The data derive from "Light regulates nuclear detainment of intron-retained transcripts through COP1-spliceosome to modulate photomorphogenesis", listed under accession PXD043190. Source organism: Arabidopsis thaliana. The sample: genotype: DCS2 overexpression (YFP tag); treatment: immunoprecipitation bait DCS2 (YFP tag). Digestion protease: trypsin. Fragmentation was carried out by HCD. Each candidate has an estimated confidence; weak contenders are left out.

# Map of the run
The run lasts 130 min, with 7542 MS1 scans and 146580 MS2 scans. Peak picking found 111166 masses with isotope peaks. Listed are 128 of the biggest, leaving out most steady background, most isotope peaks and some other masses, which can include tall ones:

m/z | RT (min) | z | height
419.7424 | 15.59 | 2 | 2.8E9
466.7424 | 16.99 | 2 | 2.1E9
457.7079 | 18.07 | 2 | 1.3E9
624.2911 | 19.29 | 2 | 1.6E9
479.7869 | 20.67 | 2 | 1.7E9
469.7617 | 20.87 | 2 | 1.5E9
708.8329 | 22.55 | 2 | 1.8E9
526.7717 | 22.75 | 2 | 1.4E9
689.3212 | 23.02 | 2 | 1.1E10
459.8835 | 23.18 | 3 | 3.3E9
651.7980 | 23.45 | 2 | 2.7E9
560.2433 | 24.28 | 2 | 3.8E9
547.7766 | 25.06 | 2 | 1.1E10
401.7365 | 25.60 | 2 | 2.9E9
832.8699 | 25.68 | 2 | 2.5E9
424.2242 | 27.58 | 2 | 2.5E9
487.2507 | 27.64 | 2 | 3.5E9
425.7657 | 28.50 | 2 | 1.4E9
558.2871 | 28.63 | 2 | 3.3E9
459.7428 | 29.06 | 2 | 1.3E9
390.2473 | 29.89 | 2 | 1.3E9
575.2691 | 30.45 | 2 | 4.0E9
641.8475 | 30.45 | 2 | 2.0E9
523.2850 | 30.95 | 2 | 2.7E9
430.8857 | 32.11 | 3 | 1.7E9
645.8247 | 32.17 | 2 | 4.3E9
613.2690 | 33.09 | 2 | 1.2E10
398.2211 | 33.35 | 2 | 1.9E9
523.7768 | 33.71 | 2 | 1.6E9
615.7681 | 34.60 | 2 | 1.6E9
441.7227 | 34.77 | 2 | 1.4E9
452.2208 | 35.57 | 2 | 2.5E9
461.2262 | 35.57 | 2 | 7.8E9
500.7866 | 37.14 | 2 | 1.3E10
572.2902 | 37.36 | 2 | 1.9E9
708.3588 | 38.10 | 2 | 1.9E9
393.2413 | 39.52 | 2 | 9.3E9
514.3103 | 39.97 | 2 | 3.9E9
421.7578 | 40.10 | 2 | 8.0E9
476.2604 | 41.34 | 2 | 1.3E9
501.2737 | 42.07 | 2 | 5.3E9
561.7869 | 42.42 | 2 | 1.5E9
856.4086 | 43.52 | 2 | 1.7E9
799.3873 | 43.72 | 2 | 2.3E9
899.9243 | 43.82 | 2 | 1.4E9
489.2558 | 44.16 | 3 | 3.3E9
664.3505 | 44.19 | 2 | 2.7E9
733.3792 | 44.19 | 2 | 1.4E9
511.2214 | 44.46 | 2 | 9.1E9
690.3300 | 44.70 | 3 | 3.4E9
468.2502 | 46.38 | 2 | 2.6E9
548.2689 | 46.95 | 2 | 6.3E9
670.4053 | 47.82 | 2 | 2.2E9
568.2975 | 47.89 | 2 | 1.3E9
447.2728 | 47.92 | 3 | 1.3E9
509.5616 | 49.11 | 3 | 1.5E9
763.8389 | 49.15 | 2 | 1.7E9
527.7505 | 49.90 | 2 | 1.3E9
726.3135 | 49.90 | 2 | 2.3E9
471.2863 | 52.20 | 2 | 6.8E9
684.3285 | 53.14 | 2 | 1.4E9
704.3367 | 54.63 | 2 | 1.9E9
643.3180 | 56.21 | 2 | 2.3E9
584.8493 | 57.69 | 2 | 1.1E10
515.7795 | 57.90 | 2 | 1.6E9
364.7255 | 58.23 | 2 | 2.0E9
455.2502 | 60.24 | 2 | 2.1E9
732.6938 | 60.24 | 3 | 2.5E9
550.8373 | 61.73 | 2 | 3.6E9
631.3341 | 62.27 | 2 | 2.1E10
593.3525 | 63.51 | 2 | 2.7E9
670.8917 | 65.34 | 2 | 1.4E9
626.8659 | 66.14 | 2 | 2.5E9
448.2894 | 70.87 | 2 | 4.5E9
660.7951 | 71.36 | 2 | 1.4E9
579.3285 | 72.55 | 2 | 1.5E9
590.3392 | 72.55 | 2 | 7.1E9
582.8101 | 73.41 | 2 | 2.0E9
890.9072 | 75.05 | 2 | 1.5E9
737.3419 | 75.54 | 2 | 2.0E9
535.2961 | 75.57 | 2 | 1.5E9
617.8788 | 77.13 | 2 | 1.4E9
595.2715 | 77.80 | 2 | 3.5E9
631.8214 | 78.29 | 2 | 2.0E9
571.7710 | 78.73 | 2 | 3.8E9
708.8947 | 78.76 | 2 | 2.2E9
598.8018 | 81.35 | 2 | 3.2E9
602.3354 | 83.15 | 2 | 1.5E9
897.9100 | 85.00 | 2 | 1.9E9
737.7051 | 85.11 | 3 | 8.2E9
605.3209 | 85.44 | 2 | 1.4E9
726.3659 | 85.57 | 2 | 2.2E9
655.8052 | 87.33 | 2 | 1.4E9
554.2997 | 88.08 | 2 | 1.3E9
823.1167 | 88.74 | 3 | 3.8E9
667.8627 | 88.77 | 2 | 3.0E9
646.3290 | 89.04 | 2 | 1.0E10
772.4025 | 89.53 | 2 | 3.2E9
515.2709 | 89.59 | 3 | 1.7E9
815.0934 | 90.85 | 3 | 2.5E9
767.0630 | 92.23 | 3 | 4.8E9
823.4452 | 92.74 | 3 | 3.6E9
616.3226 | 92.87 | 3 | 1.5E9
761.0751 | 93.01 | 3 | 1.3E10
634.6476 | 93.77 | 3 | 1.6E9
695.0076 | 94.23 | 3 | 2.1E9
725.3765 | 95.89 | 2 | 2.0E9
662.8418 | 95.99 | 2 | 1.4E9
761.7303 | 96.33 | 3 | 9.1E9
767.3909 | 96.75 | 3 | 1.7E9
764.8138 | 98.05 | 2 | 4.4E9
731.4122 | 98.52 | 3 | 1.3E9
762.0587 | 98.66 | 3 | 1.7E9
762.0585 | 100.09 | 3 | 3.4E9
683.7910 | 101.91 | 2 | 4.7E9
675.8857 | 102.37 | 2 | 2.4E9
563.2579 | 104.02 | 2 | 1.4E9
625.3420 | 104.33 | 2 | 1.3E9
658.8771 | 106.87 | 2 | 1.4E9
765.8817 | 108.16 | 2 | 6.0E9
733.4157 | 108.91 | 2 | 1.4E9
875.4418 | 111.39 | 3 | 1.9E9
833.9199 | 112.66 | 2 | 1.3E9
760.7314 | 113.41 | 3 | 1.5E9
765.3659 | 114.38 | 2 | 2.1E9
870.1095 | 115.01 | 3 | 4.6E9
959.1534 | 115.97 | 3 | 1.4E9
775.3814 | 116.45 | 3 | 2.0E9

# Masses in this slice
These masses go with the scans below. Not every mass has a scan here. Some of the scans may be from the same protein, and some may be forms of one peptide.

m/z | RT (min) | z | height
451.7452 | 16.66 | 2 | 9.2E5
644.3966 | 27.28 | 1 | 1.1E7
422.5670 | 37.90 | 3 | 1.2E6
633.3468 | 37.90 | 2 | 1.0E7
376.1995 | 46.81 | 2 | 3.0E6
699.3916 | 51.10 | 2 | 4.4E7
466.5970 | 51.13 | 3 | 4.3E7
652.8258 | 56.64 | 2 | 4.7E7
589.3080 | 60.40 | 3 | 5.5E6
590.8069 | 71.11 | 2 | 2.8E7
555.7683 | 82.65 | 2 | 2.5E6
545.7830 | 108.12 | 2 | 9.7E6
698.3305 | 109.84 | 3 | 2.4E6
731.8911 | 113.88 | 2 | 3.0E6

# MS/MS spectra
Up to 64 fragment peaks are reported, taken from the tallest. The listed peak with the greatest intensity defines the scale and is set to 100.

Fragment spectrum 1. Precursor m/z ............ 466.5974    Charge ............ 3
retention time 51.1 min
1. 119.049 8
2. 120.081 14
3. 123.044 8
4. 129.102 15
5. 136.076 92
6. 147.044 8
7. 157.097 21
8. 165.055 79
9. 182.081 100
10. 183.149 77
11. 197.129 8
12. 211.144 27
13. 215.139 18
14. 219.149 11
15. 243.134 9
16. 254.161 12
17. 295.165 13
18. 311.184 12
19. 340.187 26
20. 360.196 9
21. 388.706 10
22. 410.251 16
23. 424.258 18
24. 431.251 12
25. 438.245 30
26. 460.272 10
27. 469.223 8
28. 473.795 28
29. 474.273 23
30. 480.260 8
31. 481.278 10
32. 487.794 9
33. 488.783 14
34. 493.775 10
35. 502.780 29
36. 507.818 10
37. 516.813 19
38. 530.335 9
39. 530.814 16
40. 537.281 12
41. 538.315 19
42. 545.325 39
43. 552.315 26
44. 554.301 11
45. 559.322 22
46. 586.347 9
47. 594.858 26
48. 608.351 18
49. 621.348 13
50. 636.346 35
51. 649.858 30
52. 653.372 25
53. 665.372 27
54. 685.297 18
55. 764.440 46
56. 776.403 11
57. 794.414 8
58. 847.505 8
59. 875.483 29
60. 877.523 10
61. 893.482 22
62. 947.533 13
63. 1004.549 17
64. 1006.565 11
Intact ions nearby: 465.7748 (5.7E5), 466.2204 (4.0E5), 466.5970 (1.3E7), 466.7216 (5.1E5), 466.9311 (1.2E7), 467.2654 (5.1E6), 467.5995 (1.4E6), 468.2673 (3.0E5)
Top candidate: VGPRPEKPIEIY (99%)
From: Thioredoxin family protein (MED24.18, Q940I2)
Peak identities: 129.102 is a2 | 136.076 is imm(Y) | 157.097 is b2 | 182.081 is y1 | 295.165 is y2 | 311.184 is int GPR | 340.187 is int PIE | 410.251 is b4 | 431.251 is b8^2+ | 480.260 is int PRPE | 487.794 is b9^2+ | 552.315 is b10^2+ | 608.351 is a6 | 621.348 is y10^2+ | 636.346 is b6 | 649.858 is y11^2+ | 764.440 is b7

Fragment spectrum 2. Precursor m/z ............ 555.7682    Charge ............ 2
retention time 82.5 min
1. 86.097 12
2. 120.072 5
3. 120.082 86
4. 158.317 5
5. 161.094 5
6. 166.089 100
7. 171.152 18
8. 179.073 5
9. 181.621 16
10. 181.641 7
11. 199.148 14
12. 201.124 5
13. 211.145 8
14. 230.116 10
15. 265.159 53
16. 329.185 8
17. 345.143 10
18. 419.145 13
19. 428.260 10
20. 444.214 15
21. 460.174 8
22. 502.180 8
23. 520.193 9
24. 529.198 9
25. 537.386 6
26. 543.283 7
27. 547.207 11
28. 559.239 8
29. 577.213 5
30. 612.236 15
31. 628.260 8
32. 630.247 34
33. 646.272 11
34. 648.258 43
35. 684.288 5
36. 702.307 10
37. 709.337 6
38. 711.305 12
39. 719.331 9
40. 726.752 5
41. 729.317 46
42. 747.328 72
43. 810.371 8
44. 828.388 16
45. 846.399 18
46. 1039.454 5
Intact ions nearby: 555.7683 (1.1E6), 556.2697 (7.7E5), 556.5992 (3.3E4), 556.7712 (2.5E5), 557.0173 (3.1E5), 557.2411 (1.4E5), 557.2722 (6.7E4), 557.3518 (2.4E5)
Top candidate: TSDDTGAVVVF (99%)
From: Thioredoxin family protein (MED24.18, Q940I2)
Peak identities: 120.082 is imm(F) | 161.094 is a2 | 166.089 is y1 | 171.152 is int VV-CO | 199.148 is int VV | 230.116 is int TGA | 265.159 is y2 | 329.185 is int TGAV | 345.143 is int DTGA | 419.145 is b4 | 502.180 is b5-H2O | 520.193 is b5 | 577.213 is b6 | 630.247 is b7-H2O | 648.258 is b7 | 719.331 is a8 | 729.317 is b8-H2O | 747.328 is b8 | 828.388 is b9-H2O | 846.399 is b9

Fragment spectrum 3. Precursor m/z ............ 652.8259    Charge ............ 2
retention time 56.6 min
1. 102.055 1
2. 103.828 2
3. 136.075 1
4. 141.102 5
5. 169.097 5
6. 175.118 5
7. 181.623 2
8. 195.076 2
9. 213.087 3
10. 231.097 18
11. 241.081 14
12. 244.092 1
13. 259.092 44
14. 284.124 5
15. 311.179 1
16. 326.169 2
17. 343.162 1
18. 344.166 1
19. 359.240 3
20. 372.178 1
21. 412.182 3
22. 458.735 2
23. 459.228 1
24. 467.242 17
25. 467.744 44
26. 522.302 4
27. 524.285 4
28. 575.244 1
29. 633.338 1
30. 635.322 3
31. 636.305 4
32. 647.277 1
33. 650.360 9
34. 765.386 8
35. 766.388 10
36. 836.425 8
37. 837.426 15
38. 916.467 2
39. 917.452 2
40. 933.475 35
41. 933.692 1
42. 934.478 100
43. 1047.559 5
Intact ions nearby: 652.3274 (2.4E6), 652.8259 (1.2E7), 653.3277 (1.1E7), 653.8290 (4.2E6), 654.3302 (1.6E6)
Top candidate: EEIPADQYALR (99%)
From: Thioredoxin family protein (MED24.18, Q940I2)
Peak identities: 102.055 is a1 | 136.075 is imm(Y) | 141.102 is int PA-CO | 169.097 is int PA | 175.118 is y1 | 231.097 is a2 | 241.081 is b2-H2O | 244.092 is int DQ | 259.092 is b2 | 284.124 is int PAD | 359.240 is y3 | 372.178 is b3 | 412.182 is int PADQ | 467.242 is y8^2+ | 522.302 is y4 | 575.244 is int PADQY | 633.338 is y5-NH3 | 650.360 is y5 | 765.386 is y6 | 836.425 is y7 | 933.475 is y8

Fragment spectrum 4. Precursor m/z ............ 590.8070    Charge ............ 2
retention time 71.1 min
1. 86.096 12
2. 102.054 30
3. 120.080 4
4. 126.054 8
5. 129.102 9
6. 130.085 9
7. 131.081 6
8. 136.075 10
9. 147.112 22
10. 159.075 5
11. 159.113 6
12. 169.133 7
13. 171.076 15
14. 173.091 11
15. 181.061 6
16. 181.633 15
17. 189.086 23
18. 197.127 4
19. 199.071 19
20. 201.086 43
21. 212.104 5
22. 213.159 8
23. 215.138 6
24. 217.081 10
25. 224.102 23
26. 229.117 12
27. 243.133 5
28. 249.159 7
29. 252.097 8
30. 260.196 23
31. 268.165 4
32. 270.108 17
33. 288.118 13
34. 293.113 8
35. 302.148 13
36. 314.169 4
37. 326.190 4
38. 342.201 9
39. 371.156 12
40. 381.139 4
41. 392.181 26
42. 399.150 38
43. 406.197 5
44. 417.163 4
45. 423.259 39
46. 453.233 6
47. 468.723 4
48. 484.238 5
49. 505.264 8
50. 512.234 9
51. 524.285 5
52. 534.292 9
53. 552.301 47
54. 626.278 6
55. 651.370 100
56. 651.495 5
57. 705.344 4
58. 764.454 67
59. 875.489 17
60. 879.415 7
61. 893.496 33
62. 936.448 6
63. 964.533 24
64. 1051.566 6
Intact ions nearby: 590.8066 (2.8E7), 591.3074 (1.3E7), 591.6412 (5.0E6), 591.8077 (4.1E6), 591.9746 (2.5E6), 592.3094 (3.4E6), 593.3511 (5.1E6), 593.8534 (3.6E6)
Top candidate: ESAEIVEYLK (99%)
From: Thioredoxin family protein (MED24.18, Q940I2)
Peak identities: 86.096 is imm(L/I) | 102.054 is a1 | 129.102 is y1-H2O | 130.085 is y1-NH3 | 131.081 is int SA-CO | 136.075 is imm(Y) | 147.112 is y1 | 159.075 is int SA | 173.091 is int AE-CO | 189.086 is a2 | 199.071 is b2-H2O | 201.086 is int AE | 213.159 is int IV | 215.138 is int EI-CO | 217.081 is b2 | 229.117 is int VE | 243.133 is int EI | 260.196 is y2 | 270.108 is b3-H2O | 288.118 is b3 | 293.113 is int EY | 314.169 is int AEI | 326.190 is y5^2+ | 342.201 is int EIV | 392.181 is int VEY | 399.150 is b4-H2O | 406.197 is int EYL | 417.163 is b4 | 423.259 is y3 | 505.264 is int IVEY | 512.234 is b5-H2O | 534.292 is y4-H2O | 552.301 is y4 | 651.370 is y5 | 764.454 is y6 | 875.489 is y7-H2O | 893.496 is y7 | 964.533 is y8 | 1051.566 is y9

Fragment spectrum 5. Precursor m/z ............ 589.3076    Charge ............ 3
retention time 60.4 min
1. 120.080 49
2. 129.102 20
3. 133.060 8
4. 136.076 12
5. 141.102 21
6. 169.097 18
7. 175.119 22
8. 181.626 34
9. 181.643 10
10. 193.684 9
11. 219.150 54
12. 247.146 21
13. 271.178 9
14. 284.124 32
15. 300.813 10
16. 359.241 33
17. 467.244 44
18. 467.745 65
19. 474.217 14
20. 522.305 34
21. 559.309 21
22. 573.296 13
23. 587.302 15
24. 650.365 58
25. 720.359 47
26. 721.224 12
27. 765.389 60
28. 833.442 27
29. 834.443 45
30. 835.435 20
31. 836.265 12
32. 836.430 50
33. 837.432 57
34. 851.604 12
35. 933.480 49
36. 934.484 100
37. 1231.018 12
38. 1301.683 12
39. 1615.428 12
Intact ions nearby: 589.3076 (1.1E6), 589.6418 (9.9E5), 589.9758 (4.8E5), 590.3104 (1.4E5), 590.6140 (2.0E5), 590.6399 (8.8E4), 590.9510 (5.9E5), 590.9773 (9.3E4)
Relative to scan 3, this peptide measures about 461.26 Da heavier. The peaks in common include that scan's y1, y3, y4, y5, y6, y7, y8 and y8^2+. Moved by the same mass: scan 3's b2 to 720.359 (b6 here), b3 to 833.442 (b7 here).
Top candidate: FVSKEEIPADQYALR (99%)
From: Thioredoxin family protein (MED24.18, Q940I2)
Peak identities: 120.080 is imm(F) | 136.076 is imm(Y) | 141.102 is int PA-CO | 169.097 is int PA | 175.119 is y1 | 219.150 is a2 | 247.146 is b2 | 271.178 is y2-NH3 | 284.124 is int PAD | 359.241 is y3 | 467.244 is y8^2+ | 474.217 is int SKEE | 522.305 is y4 | 650.365 is y5 | 720.359 is b6 | 765.389 is y6 | 833.442 is b7 | 836.430 is y7 | 933.480 is y8

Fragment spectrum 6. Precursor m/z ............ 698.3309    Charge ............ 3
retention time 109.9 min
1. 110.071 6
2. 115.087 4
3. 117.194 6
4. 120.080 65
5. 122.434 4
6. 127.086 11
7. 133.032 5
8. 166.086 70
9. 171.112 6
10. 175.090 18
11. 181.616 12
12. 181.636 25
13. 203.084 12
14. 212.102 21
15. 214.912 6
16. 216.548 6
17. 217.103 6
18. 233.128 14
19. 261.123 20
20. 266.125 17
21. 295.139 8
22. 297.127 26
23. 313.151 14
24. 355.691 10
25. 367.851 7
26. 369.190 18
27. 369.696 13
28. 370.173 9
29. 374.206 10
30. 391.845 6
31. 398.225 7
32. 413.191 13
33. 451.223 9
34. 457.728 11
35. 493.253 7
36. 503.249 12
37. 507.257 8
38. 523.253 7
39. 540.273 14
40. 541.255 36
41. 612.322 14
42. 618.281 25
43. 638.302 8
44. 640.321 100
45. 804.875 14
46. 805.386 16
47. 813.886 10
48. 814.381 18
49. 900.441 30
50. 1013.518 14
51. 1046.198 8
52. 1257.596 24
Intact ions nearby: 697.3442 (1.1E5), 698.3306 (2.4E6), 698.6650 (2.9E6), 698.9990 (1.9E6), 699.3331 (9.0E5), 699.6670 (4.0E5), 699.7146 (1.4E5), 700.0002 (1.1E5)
Top candidate: AGHFQVPYLEDPNTGVAMF (99%)
From: Thioredoxin family protein (MED24.18, Q940I2)
Peak identities: 110.071 is imm(H) | 120.080 is imm(F) | 166.086 is y1 | 171.112 is int VA | 175.090 is int AM-CO | 203.084 is int AM | 212.102 is int PN | 233.128 is int PY-CO | 261.123 is int PY | 266.125 is b3 | 295.139 is int PNT-H2O | 297.127 is y2 | 313.151 is int PNT | 369.190 is b7^2+ | 370.173 is int PNTG | 374.206 is int PYL | 413.191 is b4 | 503.249 is int PYLE | 507.257 is b9^2+ | 541.255 is b5 | 612.322 is a6 | 618.281 is int PYLED | 640.321 is b6 | 804.875 is b15-H2O^2+ | 813.886 is b15^2+ | 814.381 is b15^2+ isotope | 900.441 is b8 | 1013.518 is b9 | 1257.596 is b11

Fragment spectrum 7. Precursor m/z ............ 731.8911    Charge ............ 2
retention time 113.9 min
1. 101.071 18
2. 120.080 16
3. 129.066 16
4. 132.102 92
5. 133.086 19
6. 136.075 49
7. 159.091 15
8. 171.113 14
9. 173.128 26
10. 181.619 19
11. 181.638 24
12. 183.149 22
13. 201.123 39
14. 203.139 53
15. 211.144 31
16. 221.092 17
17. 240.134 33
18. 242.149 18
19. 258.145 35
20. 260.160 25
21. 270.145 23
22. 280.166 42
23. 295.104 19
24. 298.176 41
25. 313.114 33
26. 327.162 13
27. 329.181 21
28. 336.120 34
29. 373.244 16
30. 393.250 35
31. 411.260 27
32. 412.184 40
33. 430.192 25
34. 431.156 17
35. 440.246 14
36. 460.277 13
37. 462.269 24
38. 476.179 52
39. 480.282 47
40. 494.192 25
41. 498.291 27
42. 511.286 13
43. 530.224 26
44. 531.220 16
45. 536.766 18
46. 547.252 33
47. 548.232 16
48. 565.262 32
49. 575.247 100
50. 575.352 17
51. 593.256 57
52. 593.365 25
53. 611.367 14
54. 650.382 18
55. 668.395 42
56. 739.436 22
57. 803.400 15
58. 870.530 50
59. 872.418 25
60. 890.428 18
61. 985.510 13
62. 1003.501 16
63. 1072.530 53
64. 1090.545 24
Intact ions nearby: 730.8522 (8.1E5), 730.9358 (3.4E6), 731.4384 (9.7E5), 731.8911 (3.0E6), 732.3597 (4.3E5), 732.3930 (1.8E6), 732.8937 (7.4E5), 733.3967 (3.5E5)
Top candidate: YGDGTVPLSLSLGAL (99%)
From: Thioredoxin family protein (MED24.18, Q940I2)
Peak identities: 101.071 is int GA-CO | 129.066 is int GA | 132.102 is y1 | 136.075 is imm(Y) | 171.113 is int LG | 173.128 is int TV-CO | 183.149 is int PL-CO | 201.123 is int TV | 203.139 is y2 | 211.144 is int PL | 221.092 is b2 | 240.134 is int GTV-H2O | 242.149 is y3-H2O | 258.145 is int GTV | 260.160 is y3 | 280.166 is int TVP-H2O | 298.176 is int TVP | 329.181 is int SLGA | 336.120 is b3 | 373.244 is y4 | 411.260 is int TVPL | 460.277 is y5 | 476.179 is b5-H2O | 494.192 is b5 | 498.291 is int PLSLS | 565.262 is a6 | 575.247 is b6-H2O | 593.256 is b6 | 803.400 is b8 | 870.530 is y9 | 872.418 is b9-H2O | 890.428 is b9 | 985.510 is b10-H2O | 1003.501 is b10 | 1072.530 is b11-H2O | 1090.545 is b11

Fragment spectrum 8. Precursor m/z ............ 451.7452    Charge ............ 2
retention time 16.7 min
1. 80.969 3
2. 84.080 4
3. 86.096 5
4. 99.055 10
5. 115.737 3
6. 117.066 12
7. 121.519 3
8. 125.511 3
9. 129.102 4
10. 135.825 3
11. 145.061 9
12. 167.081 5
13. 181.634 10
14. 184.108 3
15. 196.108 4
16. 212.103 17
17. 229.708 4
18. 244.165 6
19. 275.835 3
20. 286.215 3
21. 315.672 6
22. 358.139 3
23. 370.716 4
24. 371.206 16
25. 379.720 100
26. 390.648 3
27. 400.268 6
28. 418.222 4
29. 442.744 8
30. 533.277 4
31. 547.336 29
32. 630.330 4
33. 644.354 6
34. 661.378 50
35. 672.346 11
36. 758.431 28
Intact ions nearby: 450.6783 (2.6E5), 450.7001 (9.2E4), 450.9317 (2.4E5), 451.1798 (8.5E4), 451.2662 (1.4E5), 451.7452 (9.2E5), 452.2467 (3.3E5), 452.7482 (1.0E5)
Top candidate: GSPNFRPK (99%)
From: Thioredoxin family protein (MED24.18, Q940I2)
Peak identities: 84.080 is imm(K-NH3) | 117.066 is a2 | 129.102 is y1-H2O | 145.061 is b2 | 184.108 is int PN-CO | 212.103 is int PN | 244.165 is y2 | 371.206 is y6-NH3^2+ | 379.720 is y6^2+ | 400.268 is y3 | 418.222 is int NFR | 442.744 is precursor-H2O^2+ | 547.336 is y4 | 644.354 is y5-NH3 | 661.378 is y5 | 758.431 is y6

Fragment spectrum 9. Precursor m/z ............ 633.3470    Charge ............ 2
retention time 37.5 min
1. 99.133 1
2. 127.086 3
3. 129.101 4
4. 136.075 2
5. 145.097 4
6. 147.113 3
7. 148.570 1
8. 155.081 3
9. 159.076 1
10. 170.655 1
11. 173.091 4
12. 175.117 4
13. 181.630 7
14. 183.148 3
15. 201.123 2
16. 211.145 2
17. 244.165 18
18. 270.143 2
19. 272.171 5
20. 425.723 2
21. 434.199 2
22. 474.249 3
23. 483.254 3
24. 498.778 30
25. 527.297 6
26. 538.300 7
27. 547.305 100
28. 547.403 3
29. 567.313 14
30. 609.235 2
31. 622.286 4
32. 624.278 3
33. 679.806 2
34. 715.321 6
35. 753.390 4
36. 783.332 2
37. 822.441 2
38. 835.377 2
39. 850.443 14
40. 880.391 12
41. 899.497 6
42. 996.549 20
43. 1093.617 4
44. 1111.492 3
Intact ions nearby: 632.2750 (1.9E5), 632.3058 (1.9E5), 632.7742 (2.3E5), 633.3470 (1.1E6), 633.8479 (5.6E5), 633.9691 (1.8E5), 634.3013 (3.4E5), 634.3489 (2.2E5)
Top candidate: TAPPGFKPPEPK (99%)
From: Thioredoxin family protein (MED24.18, Q940I2)
Peak identities: 129.101 is y1-H2O | 145.097 is a2 | 147.113 is y1 | 155.081 is b2-H2O | 173.091 is b2 | 244.165 is y2 | 270.143 is b3 | 498.778 is y9^2+ | 527.297 is int PPGFK | 538.300 is y10-H2O^2+ | 547.305 is y10^2+ | 567.313 is y5 | 899.497 is y8 | 996.549 is y9

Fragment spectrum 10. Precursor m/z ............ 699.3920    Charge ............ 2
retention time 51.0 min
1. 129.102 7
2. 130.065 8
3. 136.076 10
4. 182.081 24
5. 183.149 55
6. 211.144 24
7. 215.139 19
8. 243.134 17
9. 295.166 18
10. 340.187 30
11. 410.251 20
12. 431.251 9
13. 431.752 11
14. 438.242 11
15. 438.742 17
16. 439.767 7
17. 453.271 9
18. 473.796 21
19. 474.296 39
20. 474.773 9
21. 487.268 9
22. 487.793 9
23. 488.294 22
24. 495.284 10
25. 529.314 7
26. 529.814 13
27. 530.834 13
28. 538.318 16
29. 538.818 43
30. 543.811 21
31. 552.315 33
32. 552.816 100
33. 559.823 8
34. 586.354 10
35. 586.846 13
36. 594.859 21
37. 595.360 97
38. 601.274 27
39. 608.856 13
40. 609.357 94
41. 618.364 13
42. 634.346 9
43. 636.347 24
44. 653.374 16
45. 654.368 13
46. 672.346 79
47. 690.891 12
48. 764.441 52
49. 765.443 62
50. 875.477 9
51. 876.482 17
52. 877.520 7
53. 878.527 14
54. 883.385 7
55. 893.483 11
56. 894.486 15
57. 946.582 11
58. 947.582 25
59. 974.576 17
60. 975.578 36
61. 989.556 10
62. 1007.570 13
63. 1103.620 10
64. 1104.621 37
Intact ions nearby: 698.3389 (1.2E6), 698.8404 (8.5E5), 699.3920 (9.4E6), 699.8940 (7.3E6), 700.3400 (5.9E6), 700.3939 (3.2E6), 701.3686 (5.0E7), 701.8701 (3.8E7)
Same neutral mass as scan 1, at another charge and at about the same time. Shared peaks include scan 1's b4, b6, b7, b8^2+, b9^2+, b10^2+, y1 and y2.
Top candidate: VGPRPEKPIEIY (99%)
From: Thioredoxin family protein (MED24.18, Q940I2)
Peak identities: 129.102 is a2 | 136.076 is imm(Y) | 182.081 is y1 | 295.166 is y2 | 410.251 is b4 | 431.251 is b8^2+ | 487.793 is b9^2+ | 552.315 is b10^2+ | 608.856 is b11^2+ | 634.346 is y5 | 636.347 is b6 | 764.441 is b7 | 946.582 is a9 | 974.576 is b9 | 1103.620 is b10

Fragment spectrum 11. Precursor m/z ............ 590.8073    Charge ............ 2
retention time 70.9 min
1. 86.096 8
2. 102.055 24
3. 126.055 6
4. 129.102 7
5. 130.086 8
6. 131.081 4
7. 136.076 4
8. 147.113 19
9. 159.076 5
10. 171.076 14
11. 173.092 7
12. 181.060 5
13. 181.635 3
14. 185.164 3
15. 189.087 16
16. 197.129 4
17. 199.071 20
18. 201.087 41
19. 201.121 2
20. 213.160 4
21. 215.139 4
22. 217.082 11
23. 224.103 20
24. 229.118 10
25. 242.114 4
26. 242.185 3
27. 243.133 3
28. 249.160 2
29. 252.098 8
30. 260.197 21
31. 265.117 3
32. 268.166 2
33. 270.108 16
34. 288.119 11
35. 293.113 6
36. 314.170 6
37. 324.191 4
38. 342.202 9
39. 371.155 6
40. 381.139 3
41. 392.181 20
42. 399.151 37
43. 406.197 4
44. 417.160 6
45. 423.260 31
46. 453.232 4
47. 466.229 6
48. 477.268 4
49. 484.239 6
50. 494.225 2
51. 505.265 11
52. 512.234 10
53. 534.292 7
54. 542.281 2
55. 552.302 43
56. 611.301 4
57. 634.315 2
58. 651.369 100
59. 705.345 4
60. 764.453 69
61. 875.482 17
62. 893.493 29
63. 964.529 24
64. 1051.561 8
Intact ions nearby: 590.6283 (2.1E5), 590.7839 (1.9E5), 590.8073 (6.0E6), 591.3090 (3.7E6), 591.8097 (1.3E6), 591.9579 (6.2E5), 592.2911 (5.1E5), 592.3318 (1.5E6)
Same precursor as scan 4 and at about the same time. Shared peaks include scan 4's y2, y3, y4, y5, y6, y7, y8 and y9.
Top candidate: ESAEIVEYLK (99%)
From: Thioredoxin family protein (MED24.18, Q940I2)
Peak identities: 86.096 is imm(L/I) | 102.055 is a1 | 129.102 is y1-H2O | 130.086 is y1-NH3 | 131.081 is int SA-CO | 136.076 is imm(Y) | 147.113 is y1 | 159.076 is int SA | 173.092 is int AE-CO | 185.164 is int IV-CO | 189.087 is a2 | 199.071 is b2-H2O | 201.087 is int AE | 201.121 is int VE-CO | 213.160 is int IV | 215.139 is int EI-CO | 217.082 is b2 | 229.118 is int VE | 242.185 is y2-H2O | 243.133 is int EI | 260.197 is y2 | 265.117 is int EY-CO | 270.108 is b3-H2O | 288.119 is b3 | 293.113 is int EY | 314.170 is int AEI | 324.191 is int EIV-H2O | 342.202 is int EIV | 392.181 is int VEY | 399.151 is b4-H2O | 406.197 is int EYL | 417.160 is b4 | 423.260 is y3 | 505.265 is int IVEY | 512.234 is b5-H2O | 534.292 is y4-H2O | 552.302 is y4 | 611.301 is b6-H2O | 651.369 is y5 | 764.453 is y6 | 875.482 is y7-H2O | 893.493 is y7 | 964.529 is y8 | 1051.561 is y9

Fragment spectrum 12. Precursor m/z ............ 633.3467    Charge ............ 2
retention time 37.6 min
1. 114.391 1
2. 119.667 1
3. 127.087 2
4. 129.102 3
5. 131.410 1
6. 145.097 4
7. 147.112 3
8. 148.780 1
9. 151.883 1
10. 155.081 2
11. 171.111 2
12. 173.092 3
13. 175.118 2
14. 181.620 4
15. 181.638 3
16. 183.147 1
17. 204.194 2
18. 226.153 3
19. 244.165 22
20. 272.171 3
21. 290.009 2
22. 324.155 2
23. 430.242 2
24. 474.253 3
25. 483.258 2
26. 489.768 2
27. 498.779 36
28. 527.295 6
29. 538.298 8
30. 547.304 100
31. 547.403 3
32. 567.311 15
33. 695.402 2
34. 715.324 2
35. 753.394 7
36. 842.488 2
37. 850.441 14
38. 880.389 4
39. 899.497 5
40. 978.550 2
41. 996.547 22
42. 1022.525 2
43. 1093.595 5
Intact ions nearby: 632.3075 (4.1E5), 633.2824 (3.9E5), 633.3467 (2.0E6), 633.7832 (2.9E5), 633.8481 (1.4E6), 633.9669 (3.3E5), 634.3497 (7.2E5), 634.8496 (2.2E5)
The same precursor as scan 9 and at about the same time. Shared peaks include scan 9's b2, y1, y2, y5, y8, y9, y9^2+ and y10^2+.
Top candidate: TAPPGFKPPEPK (99%)
From: Thioredoxin family protein (MED24.18, Q940I2)
Peak identities: 129.102 is y1-H2O | 145.097 is a2 | 147.112 is y1 | 155.081 is b2-H2O | 173.092 is b2 | 226.153 is y2-H2O | 244.165 is y2 | 324.155 is int PPE | 430.242 is int PGFK | 489.768 is y9-H2O^2+ | 498.779 is y9^2+ | 527.295 is int PPGFK | 538.298 is y10-H2O^2+ | 547.304 is y10^2+ | 567.311 is y5 | 695.402 is y6 | 899.497 is y8 | 996.547 is y9 | 1022.525 is b10 | 1093.595 is y10

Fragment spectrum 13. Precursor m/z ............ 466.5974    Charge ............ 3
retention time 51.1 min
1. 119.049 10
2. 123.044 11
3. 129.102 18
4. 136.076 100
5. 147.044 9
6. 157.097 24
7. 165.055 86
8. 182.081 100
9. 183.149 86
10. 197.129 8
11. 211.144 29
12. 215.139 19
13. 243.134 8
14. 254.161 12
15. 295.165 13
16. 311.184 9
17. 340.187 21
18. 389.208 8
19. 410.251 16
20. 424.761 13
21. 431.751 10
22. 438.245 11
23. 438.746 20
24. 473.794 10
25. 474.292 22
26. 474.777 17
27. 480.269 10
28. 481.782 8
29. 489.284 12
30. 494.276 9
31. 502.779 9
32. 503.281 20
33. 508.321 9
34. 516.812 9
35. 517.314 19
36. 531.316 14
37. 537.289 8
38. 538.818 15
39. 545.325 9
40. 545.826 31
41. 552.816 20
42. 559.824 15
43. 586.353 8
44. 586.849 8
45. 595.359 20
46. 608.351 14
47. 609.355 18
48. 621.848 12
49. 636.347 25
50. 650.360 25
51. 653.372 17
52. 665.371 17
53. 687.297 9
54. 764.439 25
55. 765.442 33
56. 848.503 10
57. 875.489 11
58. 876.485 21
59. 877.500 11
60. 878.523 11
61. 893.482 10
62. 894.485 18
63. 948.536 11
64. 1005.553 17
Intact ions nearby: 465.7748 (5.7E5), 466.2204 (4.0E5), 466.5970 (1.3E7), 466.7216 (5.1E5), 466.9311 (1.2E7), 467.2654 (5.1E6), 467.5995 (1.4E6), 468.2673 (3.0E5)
The same precursor as scan 1 and at about the same time. Shared peaks include that scan's b2, b4, b6, b7, y1 and y2.
Top candidate: VGPRPEKPIEIY (99%)
From: Thioredoxin family protein (MED24.18, Q940I2)
Peak identities: 129.102 is a2 | 136.076 is imm(Y) | 157.097 is b2 | 182.081 is y1 | 295.165 is y2 | 311.184 is int GPR | 340.187 is int PIE | 410.251 is b4 | 537.289 is y4 | 608.351 is a6 | 636.347 is b6 | 764.439 is b7

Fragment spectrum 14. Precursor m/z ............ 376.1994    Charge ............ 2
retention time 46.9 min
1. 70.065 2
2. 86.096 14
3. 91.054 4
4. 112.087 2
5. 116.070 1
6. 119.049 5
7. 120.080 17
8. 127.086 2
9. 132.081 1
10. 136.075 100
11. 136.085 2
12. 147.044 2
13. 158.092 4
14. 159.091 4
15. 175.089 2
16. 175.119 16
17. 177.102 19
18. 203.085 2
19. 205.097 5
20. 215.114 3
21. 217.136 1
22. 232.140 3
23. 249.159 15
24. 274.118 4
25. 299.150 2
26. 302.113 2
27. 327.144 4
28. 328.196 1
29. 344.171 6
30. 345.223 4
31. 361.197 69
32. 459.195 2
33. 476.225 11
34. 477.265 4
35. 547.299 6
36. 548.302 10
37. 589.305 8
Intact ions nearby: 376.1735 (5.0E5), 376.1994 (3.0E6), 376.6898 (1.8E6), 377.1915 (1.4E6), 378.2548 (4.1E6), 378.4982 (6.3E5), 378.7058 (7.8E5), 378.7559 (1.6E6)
Top candidate: GFAMIGR (75%)
From: Thioredoxin family protein (MED24.18, Q940I2), if the peptide is right
Peak identities: 86.096 is imm(L/I) | 112.087 is imm(R-NH3) | 120.080 is imm(F) | 158.092 is y1-NH3 | 175.119 is y1 | 177.102 is a2 | 205.097 is b2 | 215.114 is y2-NH3 | 232.140 is y2 | 328.196 is y3-NH3 | 345.223 is y3 | 547.299 is y5

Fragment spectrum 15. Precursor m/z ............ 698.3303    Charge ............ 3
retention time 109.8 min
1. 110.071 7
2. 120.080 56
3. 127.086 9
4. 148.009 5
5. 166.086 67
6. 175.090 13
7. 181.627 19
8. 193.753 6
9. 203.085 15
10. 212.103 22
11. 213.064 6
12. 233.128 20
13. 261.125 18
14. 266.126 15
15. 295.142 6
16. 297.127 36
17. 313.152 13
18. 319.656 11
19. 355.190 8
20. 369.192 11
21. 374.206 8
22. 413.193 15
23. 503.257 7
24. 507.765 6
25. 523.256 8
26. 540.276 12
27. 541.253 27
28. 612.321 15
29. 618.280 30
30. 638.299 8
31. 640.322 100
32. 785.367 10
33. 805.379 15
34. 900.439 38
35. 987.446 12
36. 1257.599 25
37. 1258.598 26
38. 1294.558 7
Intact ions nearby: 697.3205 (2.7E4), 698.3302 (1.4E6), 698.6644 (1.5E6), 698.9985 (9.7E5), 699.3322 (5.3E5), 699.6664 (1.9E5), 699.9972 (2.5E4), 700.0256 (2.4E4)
The same precursor as scan 6 and at about the same time. Recurring here: scan 6's b4, b5, b6, b7^2+, b8, b11, y1 and y2.
Top candidate: AGHFQVPYLEDPNTGVAMF (99%)
From: Thioredoxin family protein (MED24.18, Q940I2)
Peak identities: 110.071 is imm(H) | 120.080 is imm(F) | 166.086 is y1 | 175.090 is int AM-CO | 203.085 is int AM | 212.103 is int PN | 233.128 is int PY-CO | 261.125 is int PY | 266.126 is b3 | 295.142 is int PNT-H2O | 297.127 is y2 | 313.152 is int PNT | 369.192 is b7^2+ | 374.206 is int PYL | 413.193 is b4 | 540.276 is int PNTGVA | 541.253 is b5 | 618.280 is int PYLED | 640.322 is b6 | 785.367 is b14^2+ | 805.379 is b15-NH3^2+ | 900.439 is b8 | 1257.599 is b11 | 1258.598 is b11 isotope

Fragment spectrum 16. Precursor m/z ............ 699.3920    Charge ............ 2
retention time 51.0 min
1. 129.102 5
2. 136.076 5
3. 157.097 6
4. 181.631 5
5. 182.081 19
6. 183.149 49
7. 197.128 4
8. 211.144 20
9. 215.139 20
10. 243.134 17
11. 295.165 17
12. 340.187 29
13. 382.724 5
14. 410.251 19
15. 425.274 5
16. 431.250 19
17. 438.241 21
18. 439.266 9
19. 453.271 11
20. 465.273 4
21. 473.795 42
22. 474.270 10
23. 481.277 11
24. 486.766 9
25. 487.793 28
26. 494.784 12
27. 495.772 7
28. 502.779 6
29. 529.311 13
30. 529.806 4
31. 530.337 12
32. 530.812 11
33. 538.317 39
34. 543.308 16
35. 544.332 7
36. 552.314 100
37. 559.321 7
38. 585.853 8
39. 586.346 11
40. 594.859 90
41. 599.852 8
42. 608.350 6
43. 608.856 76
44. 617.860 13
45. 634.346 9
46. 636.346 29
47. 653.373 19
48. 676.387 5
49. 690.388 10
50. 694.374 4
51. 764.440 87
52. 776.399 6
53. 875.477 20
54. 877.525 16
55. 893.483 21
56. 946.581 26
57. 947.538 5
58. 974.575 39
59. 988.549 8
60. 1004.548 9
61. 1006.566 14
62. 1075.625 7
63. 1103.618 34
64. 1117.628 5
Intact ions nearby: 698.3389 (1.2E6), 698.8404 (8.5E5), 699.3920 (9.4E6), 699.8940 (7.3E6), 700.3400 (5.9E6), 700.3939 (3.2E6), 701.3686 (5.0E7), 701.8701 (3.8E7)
The same precursor as scan 10 and at about the same time. Recurring here: scan 10's b9, b9^2+, b10, b10^2+, b11^2+, y1, y2 and y5.
Top candidate: VGPRPEKPIEIY (99%)
From: Thioredoxin family protein (MED24.18, Q940I2)
Peak identities: 129.102 is a2 | 136.076 is imm(Y) | 157.097 is b2 | 182.081 is y1 | 183.149 is int PI-CO | 211.144 is int PI | 215.139 is int IE-CO | 243.134 is int IE | 295.165 is y2 | 340.187 is int PIE | 382.724 is b7^2+ | 410.251 is b4 | 431.250 is b8^2+ | 453.271 is int PIEI | 487.793 is b9^2+ | 543.308 is b10-H2O^2+ | 552.314 is b10^2+ | 599.852 is b11-H2O^2+ | 608.350 is a6 | 608.856 is b11^2+ | 634.346 is y5 | 636.346 is b6 | 690.388 is precursor-H2O^2+ | 694.374 is int PEKPIE | 764.440 is b7 | 946.581 is a9 | 974.575 is b9 | 1075.625 is a10 | 1103.618 is b10

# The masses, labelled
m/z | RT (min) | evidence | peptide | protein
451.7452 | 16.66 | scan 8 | GSPNFRPK | MED24.18
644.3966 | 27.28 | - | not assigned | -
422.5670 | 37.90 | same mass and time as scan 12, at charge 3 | TAPPGFKPPEPK | MED24.18
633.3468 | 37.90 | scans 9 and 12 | TAPPGFKPPEPK | MED24.18
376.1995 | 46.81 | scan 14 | GFAMIGR (uncertain) | MED24.18, if the peptide is right
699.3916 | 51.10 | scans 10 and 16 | VGPRPEKPIEIY | MED24.18
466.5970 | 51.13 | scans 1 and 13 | VGPRPEKPIEIY | MED24.18
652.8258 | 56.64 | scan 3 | EEIPADQYALR | MED24.18
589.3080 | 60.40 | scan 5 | FVSKEEIPADQYALR | MED24.18
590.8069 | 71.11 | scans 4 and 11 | ESAEIVEYLK | MED24.18
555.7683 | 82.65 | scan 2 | TSDDTGAVVVF | MED24.18
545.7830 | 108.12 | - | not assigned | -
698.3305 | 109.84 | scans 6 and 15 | AGHFQVPYLEDPNTGVAMF | MED24.18
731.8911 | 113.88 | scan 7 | YGDGTVPLSLSLGAL | MED24.18

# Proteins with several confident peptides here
- Scans 1, 2, 3, 4, 5, 6, 7, 8, 9, 10, 11, 12, 13, 15 and 16: 9 peptides of Thioredoxin family protein (MED24.18, Q940I2). These scans cover residues 51-73, 109-123, 135-146, 176-183, 219-233 and 306-334 of its 339 residues. Scan 14 may belong here too.